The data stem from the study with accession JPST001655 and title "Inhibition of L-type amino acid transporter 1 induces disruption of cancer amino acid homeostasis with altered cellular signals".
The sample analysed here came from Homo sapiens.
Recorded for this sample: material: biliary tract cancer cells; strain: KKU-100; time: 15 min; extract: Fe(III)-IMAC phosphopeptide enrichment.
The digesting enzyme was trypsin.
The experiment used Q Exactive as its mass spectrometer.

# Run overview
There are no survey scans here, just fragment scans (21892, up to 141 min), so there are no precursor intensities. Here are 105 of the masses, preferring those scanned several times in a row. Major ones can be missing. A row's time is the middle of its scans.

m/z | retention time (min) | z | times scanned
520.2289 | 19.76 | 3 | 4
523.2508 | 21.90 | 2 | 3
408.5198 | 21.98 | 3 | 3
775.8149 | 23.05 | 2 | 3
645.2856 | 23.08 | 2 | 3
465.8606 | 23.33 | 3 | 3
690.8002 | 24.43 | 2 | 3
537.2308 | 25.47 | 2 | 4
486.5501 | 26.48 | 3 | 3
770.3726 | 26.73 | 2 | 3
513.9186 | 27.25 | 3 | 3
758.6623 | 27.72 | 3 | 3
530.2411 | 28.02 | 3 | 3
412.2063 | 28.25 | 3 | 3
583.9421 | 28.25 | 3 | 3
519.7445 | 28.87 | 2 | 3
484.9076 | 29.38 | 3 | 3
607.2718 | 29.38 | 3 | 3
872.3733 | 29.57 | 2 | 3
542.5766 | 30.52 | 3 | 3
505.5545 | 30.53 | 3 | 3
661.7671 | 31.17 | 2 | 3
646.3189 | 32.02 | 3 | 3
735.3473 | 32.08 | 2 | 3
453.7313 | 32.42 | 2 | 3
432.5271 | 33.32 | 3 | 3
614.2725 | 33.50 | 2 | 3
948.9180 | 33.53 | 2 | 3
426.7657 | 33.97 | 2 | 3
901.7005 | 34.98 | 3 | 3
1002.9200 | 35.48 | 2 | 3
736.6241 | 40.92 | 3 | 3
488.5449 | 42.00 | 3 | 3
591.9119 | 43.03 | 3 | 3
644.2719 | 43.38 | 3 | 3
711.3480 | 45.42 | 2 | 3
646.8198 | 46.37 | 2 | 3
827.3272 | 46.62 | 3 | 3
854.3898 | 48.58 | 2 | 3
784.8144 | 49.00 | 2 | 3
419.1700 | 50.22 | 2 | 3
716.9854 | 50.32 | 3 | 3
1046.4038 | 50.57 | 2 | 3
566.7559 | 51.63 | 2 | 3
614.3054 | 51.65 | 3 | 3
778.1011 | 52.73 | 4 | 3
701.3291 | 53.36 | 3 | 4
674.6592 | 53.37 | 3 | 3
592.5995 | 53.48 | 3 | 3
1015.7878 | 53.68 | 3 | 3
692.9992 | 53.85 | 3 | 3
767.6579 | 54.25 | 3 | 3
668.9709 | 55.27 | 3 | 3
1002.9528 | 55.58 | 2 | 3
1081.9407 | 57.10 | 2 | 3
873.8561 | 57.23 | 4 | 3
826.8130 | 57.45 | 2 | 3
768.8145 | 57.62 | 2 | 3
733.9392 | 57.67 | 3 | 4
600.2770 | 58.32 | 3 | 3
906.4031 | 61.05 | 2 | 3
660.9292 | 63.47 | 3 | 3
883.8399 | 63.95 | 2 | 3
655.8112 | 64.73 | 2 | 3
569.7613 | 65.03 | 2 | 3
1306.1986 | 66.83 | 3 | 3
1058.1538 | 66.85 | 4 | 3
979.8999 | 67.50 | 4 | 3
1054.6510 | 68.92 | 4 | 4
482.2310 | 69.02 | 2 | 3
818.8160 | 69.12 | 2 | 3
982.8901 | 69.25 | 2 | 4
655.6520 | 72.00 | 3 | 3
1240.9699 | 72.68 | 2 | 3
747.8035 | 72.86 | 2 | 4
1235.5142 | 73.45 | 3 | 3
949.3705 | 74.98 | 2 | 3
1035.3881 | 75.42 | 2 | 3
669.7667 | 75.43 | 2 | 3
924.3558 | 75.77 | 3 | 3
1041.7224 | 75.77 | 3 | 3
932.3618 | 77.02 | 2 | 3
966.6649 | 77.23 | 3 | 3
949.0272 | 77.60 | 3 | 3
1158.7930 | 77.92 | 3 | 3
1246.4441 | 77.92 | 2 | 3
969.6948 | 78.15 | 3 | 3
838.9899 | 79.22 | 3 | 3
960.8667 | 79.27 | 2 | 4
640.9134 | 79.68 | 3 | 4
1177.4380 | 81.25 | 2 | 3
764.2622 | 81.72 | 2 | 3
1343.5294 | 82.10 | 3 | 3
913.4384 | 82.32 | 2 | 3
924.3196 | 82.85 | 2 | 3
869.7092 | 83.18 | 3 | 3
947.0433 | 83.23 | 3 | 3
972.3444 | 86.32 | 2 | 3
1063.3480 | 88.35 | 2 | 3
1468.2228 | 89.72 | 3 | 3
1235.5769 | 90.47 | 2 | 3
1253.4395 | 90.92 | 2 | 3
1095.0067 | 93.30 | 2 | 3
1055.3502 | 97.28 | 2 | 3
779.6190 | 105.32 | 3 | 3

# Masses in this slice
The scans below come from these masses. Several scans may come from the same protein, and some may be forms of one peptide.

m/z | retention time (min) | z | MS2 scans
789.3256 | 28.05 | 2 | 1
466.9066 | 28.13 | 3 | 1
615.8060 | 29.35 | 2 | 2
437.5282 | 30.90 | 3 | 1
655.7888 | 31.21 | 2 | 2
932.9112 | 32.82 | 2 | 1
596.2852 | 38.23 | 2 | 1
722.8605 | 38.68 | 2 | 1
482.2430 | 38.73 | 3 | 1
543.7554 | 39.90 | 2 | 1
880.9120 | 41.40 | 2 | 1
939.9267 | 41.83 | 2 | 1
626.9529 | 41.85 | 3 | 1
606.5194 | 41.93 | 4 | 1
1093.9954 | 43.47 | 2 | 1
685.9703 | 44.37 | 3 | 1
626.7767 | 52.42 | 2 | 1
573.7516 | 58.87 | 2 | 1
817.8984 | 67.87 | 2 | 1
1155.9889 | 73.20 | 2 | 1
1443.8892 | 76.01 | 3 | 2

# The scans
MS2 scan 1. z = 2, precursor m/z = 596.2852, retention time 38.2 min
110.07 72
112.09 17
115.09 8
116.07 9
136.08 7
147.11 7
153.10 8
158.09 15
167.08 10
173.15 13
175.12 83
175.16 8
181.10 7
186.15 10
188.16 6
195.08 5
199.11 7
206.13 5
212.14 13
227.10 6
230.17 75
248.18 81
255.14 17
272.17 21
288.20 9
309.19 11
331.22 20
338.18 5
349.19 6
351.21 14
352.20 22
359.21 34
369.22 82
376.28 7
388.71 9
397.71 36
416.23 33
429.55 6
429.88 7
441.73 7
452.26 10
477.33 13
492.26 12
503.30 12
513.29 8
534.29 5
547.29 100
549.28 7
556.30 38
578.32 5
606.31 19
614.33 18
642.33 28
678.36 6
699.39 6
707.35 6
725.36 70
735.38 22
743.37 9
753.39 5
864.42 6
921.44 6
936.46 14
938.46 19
Putative peptide: [+229.1629]-EGPET[+79.9663]PPR [confident]
Peak labels: 175.12 [y1]; 272.17 [y2]; 369.22 [y3]; 359.21 [b1]; 416.23 [b2]; 513.29 [b3]; 642.33 [b4]; 158.09 [y1-NH3]; 255.14 [y2-NH3]; 351.21 [y3-H2O]; 352.20 [y3-NH3]; 452.26 [y4-H3PO4]; 678.36 [y6-H3PO4]; 735.38 [y7-H3PO4]; 725.36 [b5-H3PO4]; 331.22 [a1]; 614.33 [a4]; 547.29 [precursor-H3PO4 2+]; 199.11 [internal-PE-CO]; 227.10 [internal-PE]; 112.09 [imm(R-NH3)]; 230.17 [tag ion]

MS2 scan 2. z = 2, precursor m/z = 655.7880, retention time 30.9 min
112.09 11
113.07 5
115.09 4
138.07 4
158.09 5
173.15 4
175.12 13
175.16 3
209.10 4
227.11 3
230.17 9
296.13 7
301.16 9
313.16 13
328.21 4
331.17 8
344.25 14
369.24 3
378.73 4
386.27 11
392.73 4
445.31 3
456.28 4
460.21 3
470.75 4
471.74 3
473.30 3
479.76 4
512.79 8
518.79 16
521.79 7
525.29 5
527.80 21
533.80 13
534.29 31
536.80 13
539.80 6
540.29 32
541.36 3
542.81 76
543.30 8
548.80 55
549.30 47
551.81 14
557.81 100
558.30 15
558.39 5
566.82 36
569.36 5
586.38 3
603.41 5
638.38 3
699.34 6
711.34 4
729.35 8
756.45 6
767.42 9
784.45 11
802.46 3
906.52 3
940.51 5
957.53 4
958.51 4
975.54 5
Putative peptide: [+229.1629]-RSIS[+79.9663]ESS[+79.9663]R [likely] / [+229.1629]-RSIS[+79.9663]ES[+79.9663]SR [unlikely]
Peak labels for the first candidate: 175.12 [y1]; 386.27 [b1]; 473.30 [b2]; 586.38 [b3]; 158.09 [y1-NH3]; 331.17 [y3-H3PO4]; 460.21 [y4-H3PO4]; 456.28 [b2-NH3]; 569.36 [b3-NH3]; 328.21 [b4-H3PO4 2+]; 784.45 [b5-H3PO4]; 392.73 [b5-H3PO4 2+]; 445.31 [a2]; 558.39 [a3]; 112.09 [imm(R-NH3)]; 230.17 [tag ion]

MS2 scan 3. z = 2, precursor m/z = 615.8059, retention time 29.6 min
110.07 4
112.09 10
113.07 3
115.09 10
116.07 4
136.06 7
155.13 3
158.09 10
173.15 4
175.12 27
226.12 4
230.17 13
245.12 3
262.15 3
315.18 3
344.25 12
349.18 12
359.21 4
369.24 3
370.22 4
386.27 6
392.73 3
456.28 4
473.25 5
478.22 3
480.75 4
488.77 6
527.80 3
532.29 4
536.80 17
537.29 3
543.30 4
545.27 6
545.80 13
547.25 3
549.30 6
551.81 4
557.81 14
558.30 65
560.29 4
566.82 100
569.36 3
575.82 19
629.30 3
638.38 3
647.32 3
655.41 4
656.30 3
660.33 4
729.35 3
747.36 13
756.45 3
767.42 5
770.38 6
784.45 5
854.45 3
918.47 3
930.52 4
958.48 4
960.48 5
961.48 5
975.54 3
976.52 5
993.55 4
Putative peptide: [+229.1629]-RSIS[+79.9663]ESSR [confident]
Peak labels: 175.12 [y1]; 262.15 [y2]; 349.18 [y3]; 478.22 [y4]; 386.27 [b1]; 158.09 [y1-NH3]; 245.12 [y2-NH3]; 547.25 [y5-H3PO4]; 660.33 [y6-H3PO4]; 747.36 [y7-H3PO4]; 456.28 [b2-NH3]; 569.36 [b3-NH3]; 655.41 [b4-H3PO4]; 784.45 [b5-H3PO4]; 392.73 [b5-H3PO4 2+]; 566.82 [precursor-H3PO4 2+]; 112.09 [imm(R-NH3)]; 230.17 [tag ion]

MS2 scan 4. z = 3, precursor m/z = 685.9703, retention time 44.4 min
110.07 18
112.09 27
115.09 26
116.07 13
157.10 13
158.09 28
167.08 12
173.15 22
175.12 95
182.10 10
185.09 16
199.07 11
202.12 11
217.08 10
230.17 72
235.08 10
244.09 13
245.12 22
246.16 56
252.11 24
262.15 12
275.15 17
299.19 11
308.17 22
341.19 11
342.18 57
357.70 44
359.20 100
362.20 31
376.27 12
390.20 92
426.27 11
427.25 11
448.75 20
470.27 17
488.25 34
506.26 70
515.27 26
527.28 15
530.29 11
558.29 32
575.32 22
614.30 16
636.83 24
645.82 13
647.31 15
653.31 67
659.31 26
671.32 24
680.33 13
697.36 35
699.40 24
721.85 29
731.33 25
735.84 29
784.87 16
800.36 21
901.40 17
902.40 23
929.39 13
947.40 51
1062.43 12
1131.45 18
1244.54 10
Putative peptide: [+229.1629]-C[+57.0215]PARLS[+79.9663]DSENEEPSR [confident]
Peak labels: 175.12 [y1]; 262.15 [y2]; 359.20 [y3]; 488.25 [y4]; 731.33 [y6]; 947.40 [y8]; 1062.43 [y9]; 390.20 [b1]; 558.29 [b3]; 357.70 [b4 2+]; 158.09 [y1-NH3]; 245.12 [y2-NH3]; 341.19 [y3-H2O]; 342.18 [y3-NH3]; 929.39 [y8-H2O]; 1131.45 [y10-H3PO4]; 1244.54 [y11-H3PO4]; 784.87 [y14-H3PO4 2+]; 697.36 [b4-NH3]; 448.75 [b6-H3PO4 2+]; 506.26 [b7-H3PO4 2+]; 614.30 [b9-H3PO4 2+]; 671.32 [b10-H3PO4 2+]; 735.84 [b11-H3PO4 2+]; 800.36 [b12-H3PO4 2+]; 362.20 [a1]; 530.29 [a3]; 653.31 [precursor-H3PO4 3+]; 157.10 [internal-PS-CO]; 167.08 [internal-PS-H2O]; 185.09 [internal-PS]; 199.07 [internal-SE-H2O]; 217.08 [internal-SE]; 244.09 [internal-EN]; 112.09 [imm(R-NH3)]; 230.17 [tag ion]

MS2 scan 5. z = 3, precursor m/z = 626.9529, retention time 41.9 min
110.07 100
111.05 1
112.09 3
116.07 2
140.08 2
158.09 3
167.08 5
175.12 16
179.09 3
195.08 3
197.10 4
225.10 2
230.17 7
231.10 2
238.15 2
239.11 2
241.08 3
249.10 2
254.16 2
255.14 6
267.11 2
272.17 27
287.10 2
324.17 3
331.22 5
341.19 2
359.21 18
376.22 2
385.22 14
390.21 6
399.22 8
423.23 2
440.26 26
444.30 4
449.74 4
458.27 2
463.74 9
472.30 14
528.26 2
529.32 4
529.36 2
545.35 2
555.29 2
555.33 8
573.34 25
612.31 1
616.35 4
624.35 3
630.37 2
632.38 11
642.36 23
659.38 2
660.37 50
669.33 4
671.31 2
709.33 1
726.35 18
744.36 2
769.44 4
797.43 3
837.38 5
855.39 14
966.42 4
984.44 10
Putative peptide: [+229.1629]-EITSHEEGGGDVS[+79.9663]PR [confident]
Peak labels: 175.12 [y1]; 272.17 [y2]; 359.21 [b1]; 472.30 [b2]; 573.34 [b3]; 660.37 [b4]; 797.43 [b5]; 399.22 [b5 2+]; 463.74 [b6 2+]; 528.26 [b7 2+]; 671.31 [b11 2+]; 158.09 [y1-NH3]; 254.16 [y2-H2O]; 255.14 [y2-NH3]; 341.19 [y3-H3PO4]; 440.26 [y4-H3PO4]; 555.29 [y5-H3PO4]; 612.31 [y6-H3PO4]; 669.33 [y7-H3PO4]; 726.35 [y8-H3PO4]; 855.39 [y9-H3PO4]; 984.44 [y10-H3PO4]; 555.33 [b3-H2O]; 642.36 [b4-H2O]; 390.21 [b5-H2O 2+]; 331.22 [a1]; 444.30 [a2]; 545.35 [a3]; 632.38 [a4]; 769.44 [a5]; 197.10 [internal-SH-CO]; 225.10 [internal-SH]; 239.11 [internal-HE-CO]; 249.10 [internal-HE-H2O]; 267.11 [internal-HE]; 287.10 [internal-GGGD]; 110.07 [imm(H)]; 112.09 [imm(R-NH3)]; 230.17 [tag ion]

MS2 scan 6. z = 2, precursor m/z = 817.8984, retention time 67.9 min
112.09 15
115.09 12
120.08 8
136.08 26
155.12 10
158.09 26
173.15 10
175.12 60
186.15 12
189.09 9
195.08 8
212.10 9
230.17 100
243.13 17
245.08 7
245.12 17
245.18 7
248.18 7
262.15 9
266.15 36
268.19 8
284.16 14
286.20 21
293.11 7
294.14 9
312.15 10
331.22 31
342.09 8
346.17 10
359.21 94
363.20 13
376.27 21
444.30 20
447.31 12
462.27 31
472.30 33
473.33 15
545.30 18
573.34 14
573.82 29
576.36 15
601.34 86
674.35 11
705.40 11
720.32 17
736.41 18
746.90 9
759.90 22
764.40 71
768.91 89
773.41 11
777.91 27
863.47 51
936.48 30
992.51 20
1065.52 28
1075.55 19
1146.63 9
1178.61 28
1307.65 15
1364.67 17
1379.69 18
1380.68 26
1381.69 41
Putative peptide: [+229.1629]-EIEYVET[+79.9663]VTSR [confident]
Peak labels: 175.12 [y1]; 262.15 [y2]; 363.20 [y3]; 462.27 [y4]; 359.21 [b1]; 472.30 [b2]; 601.34 [b3]; 764.40 [b4]; 863.47 [b5]; 992.51 [b6]; 158.09 [y1-NH3]; 245.12 [y2-NH3]; 346.17 [y3-NH3]; 545.30 [y5-H3PO4]; 674.35 [y6-H3PO4]; 773.41 [y7-H3PO4]; 936.48 [y8-H3PO4]; 1065.52 [y9-H3PO4]; 1178.61 [y10-H3PO4]; 1075.55 [b7-H3PO4]; 331.22 [a1]; 444.30 [a2]; 573.34 [a3]; 736.41 [a4]; 768.91 [precursor-H3PO4 2+]; 189.09 [internal-TS]; 243.13 [internal-IE]; 293.11 [internal-EY]; 112.09 [imm(R-NH3)]; 136.08 [imm(Y)]; 230.17 [tag ion]

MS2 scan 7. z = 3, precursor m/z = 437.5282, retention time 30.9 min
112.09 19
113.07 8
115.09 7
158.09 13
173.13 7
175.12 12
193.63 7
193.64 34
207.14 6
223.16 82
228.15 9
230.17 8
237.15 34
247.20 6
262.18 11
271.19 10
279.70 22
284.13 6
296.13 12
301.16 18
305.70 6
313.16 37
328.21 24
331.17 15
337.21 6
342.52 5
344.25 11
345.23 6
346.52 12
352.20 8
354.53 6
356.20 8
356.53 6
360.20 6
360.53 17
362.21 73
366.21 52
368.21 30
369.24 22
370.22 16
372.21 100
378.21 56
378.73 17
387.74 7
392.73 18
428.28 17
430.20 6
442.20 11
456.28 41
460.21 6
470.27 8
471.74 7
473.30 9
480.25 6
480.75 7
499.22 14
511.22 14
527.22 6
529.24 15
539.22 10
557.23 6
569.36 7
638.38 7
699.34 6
Putative peptide: [+229.1629]-RSIS[+79.9663]ESS[+79.9663]R [likely] / [+229.1629]-RSIS[+79.9663]ES[+79.9663]SR [unlikely]
Peak labels for the first candidate: 175.12 [y1]; 193.64 [b1 2+]; 473.30 [b2]; 237.15 [b2 2+]; 158.09 [y1-NH3]; 331.17 [y3-H3PO4]; 460.21 [y4-H3PO4]; 456.28 [b2-NH3]; 228.15 [b2-H2O 2+]; 569.36 [b3-NH3]; 328.21 [b4-H3PO4 2+]; 392.73 [b5-H3PO4 2+]; 112.09 [imm(R-NH3)]; 230.17 [tag ion]

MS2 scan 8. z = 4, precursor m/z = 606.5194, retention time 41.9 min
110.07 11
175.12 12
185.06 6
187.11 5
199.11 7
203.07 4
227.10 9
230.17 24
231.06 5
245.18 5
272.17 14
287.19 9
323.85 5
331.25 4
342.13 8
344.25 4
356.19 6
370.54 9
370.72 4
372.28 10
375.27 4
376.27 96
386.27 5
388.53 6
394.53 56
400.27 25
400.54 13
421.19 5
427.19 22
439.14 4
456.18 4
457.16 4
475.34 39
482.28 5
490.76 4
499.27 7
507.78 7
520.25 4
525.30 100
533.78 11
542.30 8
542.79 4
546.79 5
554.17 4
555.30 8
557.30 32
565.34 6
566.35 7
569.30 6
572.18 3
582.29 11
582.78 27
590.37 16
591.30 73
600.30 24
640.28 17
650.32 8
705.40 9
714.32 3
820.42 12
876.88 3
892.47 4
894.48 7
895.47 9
Putative peptide: [+229.1629]-RES[+79.9663]RQES[+79.9663]DPEDDDVK[+229.1629] [confident]
Peak labels: 376.27 [y1]; 475.34 [y2]; 590.37 [y3]; 705.40 [y4]; 820.42 [y5]; 386.27 [b1]; 370.72 [b4-H3PO4 2+]; 499.27 [b6-H3PO4 2+]; 640.28 [b8-H3PO4 2+]; 342.13 [internal-DPE]; 457.16 [internal-DPED]; 572.18 [internal-PEDDD]; 230.17 [tag ion]

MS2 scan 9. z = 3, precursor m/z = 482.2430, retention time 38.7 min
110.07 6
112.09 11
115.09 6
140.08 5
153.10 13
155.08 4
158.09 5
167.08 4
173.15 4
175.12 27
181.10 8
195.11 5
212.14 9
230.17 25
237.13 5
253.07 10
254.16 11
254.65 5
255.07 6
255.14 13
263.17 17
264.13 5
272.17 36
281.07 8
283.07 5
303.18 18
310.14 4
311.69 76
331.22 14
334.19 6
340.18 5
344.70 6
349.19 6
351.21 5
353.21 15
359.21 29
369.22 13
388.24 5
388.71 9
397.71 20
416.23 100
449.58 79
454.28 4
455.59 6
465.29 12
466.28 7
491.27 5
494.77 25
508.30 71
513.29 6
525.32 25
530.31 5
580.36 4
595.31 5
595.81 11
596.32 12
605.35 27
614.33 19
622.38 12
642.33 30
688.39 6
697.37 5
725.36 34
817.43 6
Compared with scan 1, this peptide measures about 253.15 Da heavier. The peaks in common include scan 1's b1, b2, b3, b4, y1 and y2. Moved by the same mass: that scan's y3 to 622.38 (y5 here).
Putative peptide: [+229.1629]-EGPET[+79.9663]PPRPR [confident]
Peak labels: 175.12 [y1]; 272.17 [y2]; 525.32 [y4]; 263.17 [y4 2+]; 622.38 [y5]; 311.69 [y5 2+]; 359.21 [b1]; 416.23 [b2]; 513.29 [b3]; 642.33 [b4]; 158.09 [y1-NH3]; 254.16 [y2-H2O]; 255.14 [y2-NH3]; 508.30 [y4-NH3]; 254.65 [y4-NH3 2+]; 605.35 [y5-NH3]; 303.18 [y5-NH3 2+]; 353.21 [y6-H3PO4 2+]; 494.77 [y9-H3PO4 2+]; 725.36 [b5-H3PO4]; 331.22 [a1]; 388.24 [a2]; 614.33 [a4]; 449.58 [precursor-H3PO4 3+]; 155.08 [internal-GP]; 195.11 [internal-PP]; 351.21 [internal-PPR]; 112.09 [imm(R-NH3)]; 230.17 [tag ion]

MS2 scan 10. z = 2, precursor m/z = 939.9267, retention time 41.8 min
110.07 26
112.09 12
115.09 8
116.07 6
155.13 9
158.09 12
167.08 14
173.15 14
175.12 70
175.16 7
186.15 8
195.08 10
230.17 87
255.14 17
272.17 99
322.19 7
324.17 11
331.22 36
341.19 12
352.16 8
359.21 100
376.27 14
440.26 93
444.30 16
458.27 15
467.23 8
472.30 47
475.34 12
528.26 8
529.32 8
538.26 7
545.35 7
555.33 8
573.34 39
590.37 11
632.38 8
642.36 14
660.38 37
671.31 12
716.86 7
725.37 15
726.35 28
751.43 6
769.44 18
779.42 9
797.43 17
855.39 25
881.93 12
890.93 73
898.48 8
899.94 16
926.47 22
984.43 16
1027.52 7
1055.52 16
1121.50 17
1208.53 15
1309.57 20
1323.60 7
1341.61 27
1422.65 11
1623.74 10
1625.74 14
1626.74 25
The same neutral mass as scan 5, at another charge and at about the same time. The peaks in common include scan 5's b2, b3, b4, b5, b7 2+, b11 2+, y1 and y2.
Putative peptide: [+229.1629]-EITSHEEGGGDVS[+79.9663]PR [confident]
Peak labels: 175.12 [y1]; 272.17 [y2]; 359.21 [b1]; 472.30 [b2]; 573.34 [b3]; 660.38 [b4]; 797.43 [b5]; 926.47 [b6]; 1055.52 [b7]; 528.26 [b7 2+]; 1341.61 [b11]; 671.31 [b11 2+]; 158.09 [y1-NH3]; 255.14 [y2-NH3]; 341.19 [y3-H3PO4]; 440.26 [y4-H3PO4]; 726.35 [y8-H3PO4]; 855.39 [y9-H3PO4]; 984.43 [y10-H3PO4]; 1121.50 [y11-H3PO4]; 1208.53 [y12-H3PO4]; 1309.57 [y13-H3PO4]; 555.33 [b3-H2O]; 642.36 [b4-H2O]; 779.42 [b5-H2O]; 1323.60 [b11-H2O]; 331.22 [a1]; 444.30 [a2]; 545.35 [a3]; 632.38 [a4]; 769.44 [a5]; 898.48 [a6]; 1027.52 [a7]; 890.93 [precursor-H3PO4 2+]; 110.07 [imm(H)]; 112.09 [imm(R-NH3)]; 230.17 [tag ion]

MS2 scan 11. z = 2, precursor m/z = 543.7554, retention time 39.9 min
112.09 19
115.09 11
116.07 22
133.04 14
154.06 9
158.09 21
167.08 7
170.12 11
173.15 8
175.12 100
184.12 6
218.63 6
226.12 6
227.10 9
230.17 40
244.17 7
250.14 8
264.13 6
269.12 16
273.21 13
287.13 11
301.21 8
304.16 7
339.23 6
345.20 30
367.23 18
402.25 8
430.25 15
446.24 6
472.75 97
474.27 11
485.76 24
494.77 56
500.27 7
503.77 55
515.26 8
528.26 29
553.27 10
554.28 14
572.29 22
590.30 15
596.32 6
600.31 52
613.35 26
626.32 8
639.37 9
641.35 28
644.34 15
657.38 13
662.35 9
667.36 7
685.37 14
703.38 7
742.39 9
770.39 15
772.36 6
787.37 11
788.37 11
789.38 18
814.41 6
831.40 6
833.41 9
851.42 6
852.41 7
Putative peptide: [+229.1629]-DTS[+79.9663]GLER [confident]
Peak labels: 175.12 [y1]; 304.16 [y2]; 474.27 [y4]; 345.20 [b1]; 446.24 [b2]; 158.09 [y1-NH3]; 287.13 [y2-NH3]; 644.34 [y6-H3PO4]; 515.26 [b3-H3PO4]; 572.29 [b4-H3PO4]; 685.37 [b5-H3PO4]; 814.41 [b6-H3PO4]; 494.77 [precursor-H3PO4 2+]; 112.09 [imm(R-NH3)]; 230.17 [tag ion]

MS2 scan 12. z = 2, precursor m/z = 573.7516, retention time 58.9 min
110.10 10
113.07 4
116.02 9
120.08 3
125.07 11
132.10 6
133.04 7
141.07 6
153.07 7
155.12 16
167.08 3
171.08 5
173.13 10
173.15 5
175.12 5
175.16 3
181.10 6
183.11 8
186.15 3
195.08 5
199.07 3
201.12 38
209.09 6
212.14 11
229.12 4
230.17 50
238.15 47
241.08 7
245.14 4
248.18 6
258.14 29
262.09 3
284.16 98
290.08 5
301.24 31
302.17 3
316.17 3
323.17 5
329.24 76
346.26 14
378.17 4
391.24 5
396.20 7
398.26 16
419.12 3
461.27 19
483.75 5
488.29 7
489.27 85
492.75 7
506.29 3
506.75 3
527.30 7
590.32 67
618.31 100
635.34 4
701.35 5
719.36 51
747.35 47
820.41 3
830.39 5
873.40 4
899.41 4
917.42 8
Putative peptide: [+229.1629]-VC[+57.0215]EETS[+79.9663]L [probable] / [+229.1629]-VC[+57.0215]EET[+79.9663]SL [unlikely]
Peak labels for the first candidate: 132.10 [y1]; 329.24 [b1]; 489.27 [b2]; 618.31 [b3]; 747.35 [b4]; 201.12 [y2-H3PO4]; 302.17 [y3-H3PO4]; 830.39 [b5-H2O]; 917.42 [b6-H3PO4]; 301.24 [a1]; 461.27 [a2]; 590.32 [a3]; 719.36 [a4]; 262.09 [internal-C[+57.0215]E-CO]; 290.08 [internal-C[+57.0215]E]; 419.12 [internal-C[+57.0215]EE]; 133.04 [imm(C(cam))]; 230.17 [tag ion]

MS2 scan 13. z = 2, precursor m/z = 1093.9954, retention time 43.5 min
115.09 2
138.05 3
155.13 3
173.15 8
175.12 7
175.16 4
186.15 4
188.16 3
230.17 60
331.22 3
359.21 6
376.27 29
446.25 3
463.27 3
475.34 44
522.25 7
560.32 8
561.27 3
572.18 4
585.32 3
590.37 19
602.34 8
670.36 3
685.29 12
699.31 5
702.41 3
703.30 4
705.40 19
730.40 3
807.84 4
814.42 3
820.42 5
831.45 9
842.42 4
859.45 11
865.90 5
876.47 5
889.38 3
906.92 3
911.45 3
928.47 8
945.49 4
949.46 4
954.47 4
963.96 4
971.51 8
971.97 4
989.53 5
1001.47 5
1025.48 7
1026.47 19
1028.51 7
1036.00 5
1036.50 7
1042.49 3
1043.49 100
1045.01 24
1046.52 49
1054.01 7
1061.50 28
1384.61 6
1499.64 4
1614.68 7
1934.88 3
Compared with scan 8, this peptide measures about 236.07 Da lighter. Recurring here: scan 8's y1, y2, y3, y4 and y5.
Putative peptide: [+229.1629]-ESRQES[+79.9663]DPEDDDVK[+229.1629] [confident]
Peak labels: 376.27 [y1]; 475.34 [y2]; 590.37 [y3]; 705.40 [y4]; 820.42 [y5]; 949.46 [y6]; 1046.52 [y7]; 359.21 [b1]; 446.25 [b2]; 602.34 [b3]; 730.40 [b4]; 859.45 [b5]; 1028.51 [y7-H2O]; 865.90 [y13-H3PO4 2+]; 585.32 [b3-NH3]; 842.42 [b5-NH3]; 928.47 [b6-H3PO4]; 1043.49 [b7-H3PO4]; 522.25 [b7-H3PO4 2+]; 1384.61 [b10-H3PO4]; 1499.64 [b11-H3PO4]; 1614.68 [b12-H3PO4]; 807.84 [b12-H3PO4 2+]; 331.22 [a1]; 702.41 [a4]; 831.45 [a5]; 1045.01 [precursor-H3PO4 2+]; 572.18 [internal-PEDDD]; 230.17 [tag ion]

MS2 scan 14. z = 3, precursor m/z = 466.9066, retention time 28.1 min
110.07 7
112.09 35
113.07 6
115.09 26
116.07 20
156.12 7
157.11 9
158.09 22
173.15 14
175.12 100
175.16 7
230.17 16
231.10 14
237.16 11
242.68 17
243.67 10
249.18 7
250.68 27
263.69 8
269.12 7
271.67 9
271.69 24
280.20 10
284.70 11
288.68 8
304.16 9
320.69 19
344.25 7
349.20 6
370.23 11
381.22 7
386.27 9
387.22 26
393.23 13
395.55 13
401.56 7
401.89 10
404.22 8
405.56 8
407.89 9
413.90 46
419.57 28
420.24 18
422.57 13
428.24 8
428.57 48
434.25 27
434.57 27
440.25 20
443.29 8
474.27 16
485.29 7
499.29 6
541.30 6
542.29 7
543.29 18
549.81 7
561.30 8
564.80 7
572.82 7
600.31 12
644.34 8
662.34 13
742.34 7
Against scan 11, the neutral mass is about 312.20 Da heavier. Shared peaks include that scan's y1, y2 and y4.
Putative peptide: [+229.1629]-RRDTS[+79.9663]GLER [possible] / [+229.1629]-RRDT[+79.9663]SGLER [possible]
Peak labels for the first candidate: 175.12 [y1]; 304.16 [y2]; 474.27 [y4]; 386.27 [b1]; 271.69 [b2 2+]; 157.11 [y1-H2O]; 158.09 [y1-NH3]; 543.29 [y5-H3PO4]; 644.34 [y6-H3PO4]; 320.69 [b3-NH3 2+]; 499.29 [b7-H3PO4 2+]; 434.25 [precursor-H3PO4 3+]; 112.09 [imm(R-NH3)]; 230.17 [tag ion]

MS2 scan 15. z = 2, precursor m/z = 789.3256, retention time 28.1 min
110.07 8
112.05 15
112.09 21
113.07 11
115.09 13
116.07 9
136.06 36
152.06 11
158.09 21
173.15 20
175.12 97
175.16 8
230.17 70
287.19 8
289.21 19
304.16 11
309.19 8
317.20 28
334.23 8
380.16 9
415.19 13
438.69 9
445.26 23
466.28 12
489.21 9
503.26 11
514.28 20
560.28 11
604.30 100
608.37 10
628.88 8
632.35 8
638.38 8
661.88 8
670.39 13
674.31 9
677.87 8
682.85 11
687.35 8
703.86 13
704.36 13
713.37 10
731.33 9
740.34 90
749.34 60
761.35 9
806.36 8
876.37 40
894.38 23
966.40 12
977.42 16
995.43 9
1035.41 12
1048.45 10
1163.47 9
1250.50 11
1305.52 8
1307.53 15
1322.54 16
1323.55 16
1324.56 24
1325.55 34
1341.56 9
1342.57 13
Putative peptide: [+229.1629]-SQS[+79.9663]C[+57.0215]SDTAQER [confident]
Peak labels: 175.12 [y1]; 304.16 [y2]; 503.26 [y4]; 604.30 [y5]; 806.36 [y7]; 966.40 [y8]; 317.20 [b1]; 445.26 [b2]; 158.09 [y1-NH3]; 415.19 [y3-NH3]; 1035.41 [y9-H3PO4]; 1163.47 [y10-H3PO4]; 514.28 [b3-H3PO4]; 674.31 [b4-H3PO4]; 761.35 [b5-H3PO4]; 876.37 [b6-H3PO4]; 977.42 [b7-H3PO4]; 1048.45 [b8-H3PO4]; 289.21 [a1]; 740.34 [precursor-H3PO4 2+]; 112.09 [imm(R-NH3)]; 230.17 [tag ion]

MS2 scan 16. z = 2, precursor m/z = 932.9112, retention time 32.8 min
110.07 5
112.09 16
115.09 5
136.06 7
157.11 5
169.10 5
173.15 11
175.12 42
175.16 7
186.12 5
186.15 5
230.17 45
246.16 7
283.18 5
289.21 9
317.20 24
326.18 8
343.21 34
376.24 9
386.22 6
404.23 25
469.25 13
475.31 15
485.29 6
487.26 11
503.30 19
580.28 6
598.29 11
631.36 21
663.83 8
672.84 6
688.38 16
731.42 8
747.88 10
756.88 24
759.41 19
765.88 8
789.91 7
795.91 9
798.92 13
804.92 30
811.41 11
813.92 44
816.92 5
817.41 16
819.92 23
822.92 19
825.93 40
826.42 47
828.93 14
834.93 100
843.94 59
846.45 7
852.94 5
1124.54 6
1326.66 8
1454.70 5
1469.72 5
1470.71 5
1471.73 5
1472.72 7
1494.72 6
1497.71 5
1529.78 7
Putative peptide: [+229.1629]-SSVQGASS[+79.9663]REGS[+79.9663]PAR [probable] / [+229.1629]-SSVQGAS[+79.9663]SREGS[+79.9663]PAR [unlikely]
Peak labels for the first candidate: 175.12 [y1]; 246.16 [y2]; 343.21 [y3]; 317.20 [b1]; 404.23 [b2]; 503.30 [b3]; 631.36 [b4]; 688.38 [b5]; 759.41 [b6]; 846.45 [b7]; 157.11 [y1-H2O]; 326.18 [y3-NH3]; 469.25 [y5-H3PO4]; 598.29 [y6-H3PO4]; 386.22 [b2-H2O]; 485.29 [b3-H2O]; 289.21 [a1]; 376.24 [a2]; 475.31 [a3]; 731.42 [a6]; 112.09 [imm(R-NH3)]; 230.17 [tag ion]

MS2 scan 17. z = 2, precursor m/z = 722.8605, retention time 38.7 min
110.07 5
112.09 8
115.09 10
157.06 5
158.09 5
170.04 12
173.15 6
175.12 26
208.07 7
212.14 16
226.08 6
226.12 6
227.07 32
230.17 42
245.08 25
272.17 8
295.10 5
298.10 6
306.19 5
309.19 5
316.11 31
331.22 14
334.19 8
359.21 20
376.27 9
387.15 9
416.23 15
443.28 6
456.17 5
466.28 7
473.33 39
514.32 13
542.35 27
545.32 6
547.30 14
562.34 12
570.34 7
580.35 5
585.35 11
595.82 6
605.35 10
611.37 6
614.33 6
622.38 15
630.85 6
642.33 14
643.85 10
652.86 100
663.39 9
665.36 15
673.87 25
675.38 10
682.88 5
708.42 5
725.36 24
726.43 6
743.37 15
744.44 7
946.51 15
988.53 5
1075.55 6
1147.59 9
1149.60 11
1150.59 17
The same neutral mass as scan 9, at another charge and at about the same time. Recurring here: scan 9's b1, b2, b4, y1, y2 and y5.
Putative peptide: [+229.1629]-EGPET[+79.9663]PPRPR [confident]
Peak labels: 175.12 [y1]; 272.17 [y2]; 622.38 [y5]; 359.21 [b1]; 416.23 [b2]; 642.33 [b4]; 158.09 [y1-NH3]; 605.35 [y5-NH3]; 988.53 [y9-H3PO4]; 725.36 [b5-H3PO4]; 331.22 [a1]; 614.33 [a4]; 673.87 [precursor-H3PO4 2+]; 112.09 [imm(R-NH3)]; 230.17 [tag ion]

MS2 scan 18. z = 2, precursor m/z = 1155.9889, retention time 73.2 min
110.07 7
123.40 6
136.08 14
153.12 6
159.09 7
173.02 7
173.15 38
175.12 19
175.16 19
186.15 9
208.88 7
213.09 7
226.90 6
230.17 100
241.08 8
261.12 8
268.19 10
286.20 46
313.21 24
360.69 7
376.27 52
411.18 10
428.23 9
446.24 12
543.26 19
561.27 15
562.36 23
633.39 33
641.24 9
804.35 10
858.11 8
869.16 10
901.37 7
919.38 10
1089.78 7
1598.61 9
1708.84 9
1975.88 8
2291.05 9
Putative peptide: [+229.1629]-T[+79.9663]DDENDEEEYEAWK[+229.1629] [likely] / [+229.1629]-TDDENDEEEY[+79.9663]EAWK[+229.1629] [unlikely]
Peak labels for the first candidate: 376.27 [y1]; 562.36 [y2]; 633.39 [y3]; 411.18 [b1]; 641.24 [b3]; 428.23 [b2-H3PO4]; 543.26 [b3-H3PO4]; 901.37 [b6-H3PO4]; 136.08 [imm(Y)]; 159.09 [imm(W)]; 230.17 [tag ion]

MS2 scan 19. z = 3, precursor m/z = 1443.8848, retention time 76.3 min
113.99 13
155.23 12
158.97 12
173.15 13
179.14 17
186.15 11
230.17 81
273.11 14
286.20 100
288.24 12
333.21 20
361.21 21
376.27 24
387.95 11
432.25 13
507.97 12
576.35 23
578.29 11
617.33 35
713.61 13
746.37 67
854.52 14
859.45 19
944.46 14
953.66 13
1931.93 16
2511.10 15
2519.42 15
Putative peptide: unassigned

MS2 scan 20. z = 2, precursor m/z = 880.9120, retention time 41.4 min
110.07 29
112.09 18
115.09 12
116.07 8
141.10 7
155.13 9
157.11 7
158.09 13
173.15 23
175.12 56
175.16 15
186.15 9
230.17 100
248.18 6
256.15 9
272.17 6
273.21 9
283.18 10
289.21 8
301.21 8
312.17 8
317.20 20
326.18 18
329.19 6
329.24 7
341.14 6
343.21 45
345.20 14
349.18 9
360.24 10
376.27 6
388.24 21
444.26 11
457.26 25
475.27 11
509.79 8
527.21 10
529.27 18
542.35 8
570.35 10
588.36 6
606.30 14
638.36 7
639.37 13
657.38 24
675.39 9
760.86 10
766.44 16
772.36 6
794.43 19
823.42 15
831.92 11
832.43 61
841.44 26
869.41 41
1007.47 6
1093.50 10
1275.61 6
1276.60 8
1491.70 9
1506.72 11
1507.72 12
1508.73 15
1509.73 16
Putative peptide: [+229.1629]-SASLS[+79.9663]HPGGEGEPAR [probable] / [+229.1629]-SAS[+79.9663]LSHPGGEGEPAR [unlikely]
Peak labels for the first candidate: 175.12 [y1]; 343.21 [y3]; 529.27 [y5]; 772.36 [y8]; 869.41 [y9]; 317.20 [b1]; 388.24 [b2]; 475.27 [b3]; 588.36 [b4]; 157.11 [y1-H2O]; 158.09 [y1-NH3]; 326.18 [y3-NH3]; 1275.61 [y13-H3PO4]; 457.26 [b3-H2O]; 570.35 [b4-H2O]; 657.38 [b5-H3PO4]; 794.43 [b6-H3PO4]; 289.21 [a1]; 360.24 [a2]; 831.92 [precursor-H3PO4 2+]; 341.14 [internal-PGGE]; 527.21 [internal-PGGEGE]; 110.07 [imm(H)]; 112.09 [imm(R-NH3)]; 230.17 [tag ion]

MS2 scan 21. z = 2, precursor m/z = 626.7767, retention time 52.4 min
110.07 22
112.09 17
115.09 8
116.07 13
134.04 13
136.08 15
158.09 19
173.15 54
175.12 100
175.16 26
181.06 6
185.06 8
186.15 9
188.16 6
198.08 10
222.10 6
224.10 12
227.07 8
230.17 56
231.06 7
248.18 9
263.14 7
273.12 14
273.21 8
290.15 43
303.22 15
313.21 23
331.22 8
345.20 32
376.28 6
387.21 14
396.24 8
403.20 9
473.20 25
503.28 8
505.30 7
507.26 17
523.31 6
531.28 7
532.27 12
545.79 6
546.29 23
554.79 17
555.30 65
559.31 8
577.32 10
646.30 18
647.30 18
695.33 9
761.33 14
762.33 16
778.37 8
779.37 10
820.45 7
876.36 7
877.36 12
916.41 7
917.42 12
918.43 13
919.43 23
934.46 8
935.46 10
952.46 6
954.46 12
Putative peptide: [+229.1629]-T[+79.9663]M[+15.9949]YLEDR [likely] / [+229.1629]-TM[+15.9949]Y[+79.9663]LEDR [unlikely]
Peak labels for the first candidate: 175.12 [y1]; 290.15 [y2]; 532.27 [y4]; 695.33 [y5]; 158.09 [y1-NH3]; 273.12 [y2-NH3]; 778.37 [y6-CH4SO]; 112.09 [imm(R-NH3)]; 136.08 [imm(Y)]; 230.17 [tag ion]

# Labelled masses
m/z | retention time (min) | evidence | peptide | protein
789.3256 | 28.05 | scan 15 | [+229.1629]-SQS[+79.9663]C[+57.0215]SDTAQER | RNF169
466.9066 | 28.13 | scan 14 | [+229.1629]-RRDTS[+79.9663]GLER (site uncertain) | PNN
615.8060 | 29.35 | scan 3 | [+229.1629]-RSIS[+79.9663]ESSR | PNN
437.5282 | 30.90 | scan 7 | [+229.1629]-RSIS[+79.9663]ESS[+79.9663]R (site uncertain) | PNN
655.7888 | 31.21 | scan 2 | [+229.1629]-RSIS[+79.9663]ESS[+79.9663]R (site uncertain) | PNN
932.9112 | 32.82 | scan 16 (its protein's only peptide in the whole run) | [+229.1629]-SSVQGASS[+79.9663]REGS[+79.9663]PAR (site uncertain) | BAG3 (rests on one peptide)
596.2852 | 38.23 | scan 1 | [+229.1629]-EGPET[+79.9663]PPR | GAS2L1
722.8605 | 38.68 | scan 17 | [+229.1629]-EGPET[+79.9663]PPRPR | GAS2L1
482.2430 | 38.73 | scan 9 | [+229.1629]-EGPET[+79.9663]PPRPR | GAS2L1
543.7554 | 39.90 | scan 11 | [+229.1629]-DTS[+79.9663]GLER | PNN
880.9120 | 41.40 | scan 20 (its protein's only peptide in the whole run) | [+229.1629]-SASLS[+79.9663]HPGGEGEPAR (site uncertain) | SHROOM1 (rests on one peptide)
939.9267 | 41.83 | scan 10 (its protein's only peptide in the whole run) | [+229.1629]-EITSHEEGGGDVS[+79.9663]PR | LCOR (rests on one peptide)
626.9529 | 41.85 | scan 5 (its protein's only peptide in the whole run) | [+229.1629]-EITSHEEGGGDVS[+79.9663]PR | LCOR (rests on one peptide)
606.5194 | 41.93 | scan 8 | [+229.1629]-RES[+79.9663]RQES[+79.9663]DPEDDDVK[+229.1629] | PNN
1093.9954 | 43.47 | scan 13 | [+229.1629]-ESRQES[+79.9663]DPEDDDVK[+229.1629] | PNN
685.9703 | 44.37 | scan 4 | [+229.1629]-C[+57.0215]PARLS[+79.9663]DSENEEPSR | RNF169
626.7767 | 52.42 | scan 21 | [+229.1629]-T[+79.9663]M[+15.9949]YLEDR (site uncertain) | RAB6A (or a close relative)
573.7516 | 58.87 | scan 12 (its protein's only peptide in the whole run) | [+229.1629]-VC[+57.0215]EETS[+79.9663]L (site uncertain) | OTULIN (rests on one peptide)
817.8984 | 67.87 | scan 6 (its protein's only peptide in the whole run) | [+229.1629]-EIEYVET[+79.9663]VTSR | BAIAP2L1 (rests on one peptide)
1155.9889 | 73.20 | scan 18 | [+229.1629]-T[+79.9663]DDENDEEEYEAWK[+229.1629] (site uncertain) | MFAP1
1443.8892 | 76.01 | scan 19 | unknown | -

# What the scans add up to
- Scans 1, 9 and 17: 2 peptides of GAS2-like protein 1 (GAS2L1, Q99501). These scans cover residues 330-339 of its 681 residues.
- Scans 2, 3, 7, 8, 11, 13 and 14: 5 peptides of Pinin (PNN, Q9H307). These scans cover residues 94-108, 654-662 and 689-696 of its 717 residues.
- Scans 4 and 15: 2 peptides of E3 ubiquitin-protein ligase RNF169 (RNF169, Q8NCN4). These scans cover residues 242-256 and 290-300 of its 708 residues.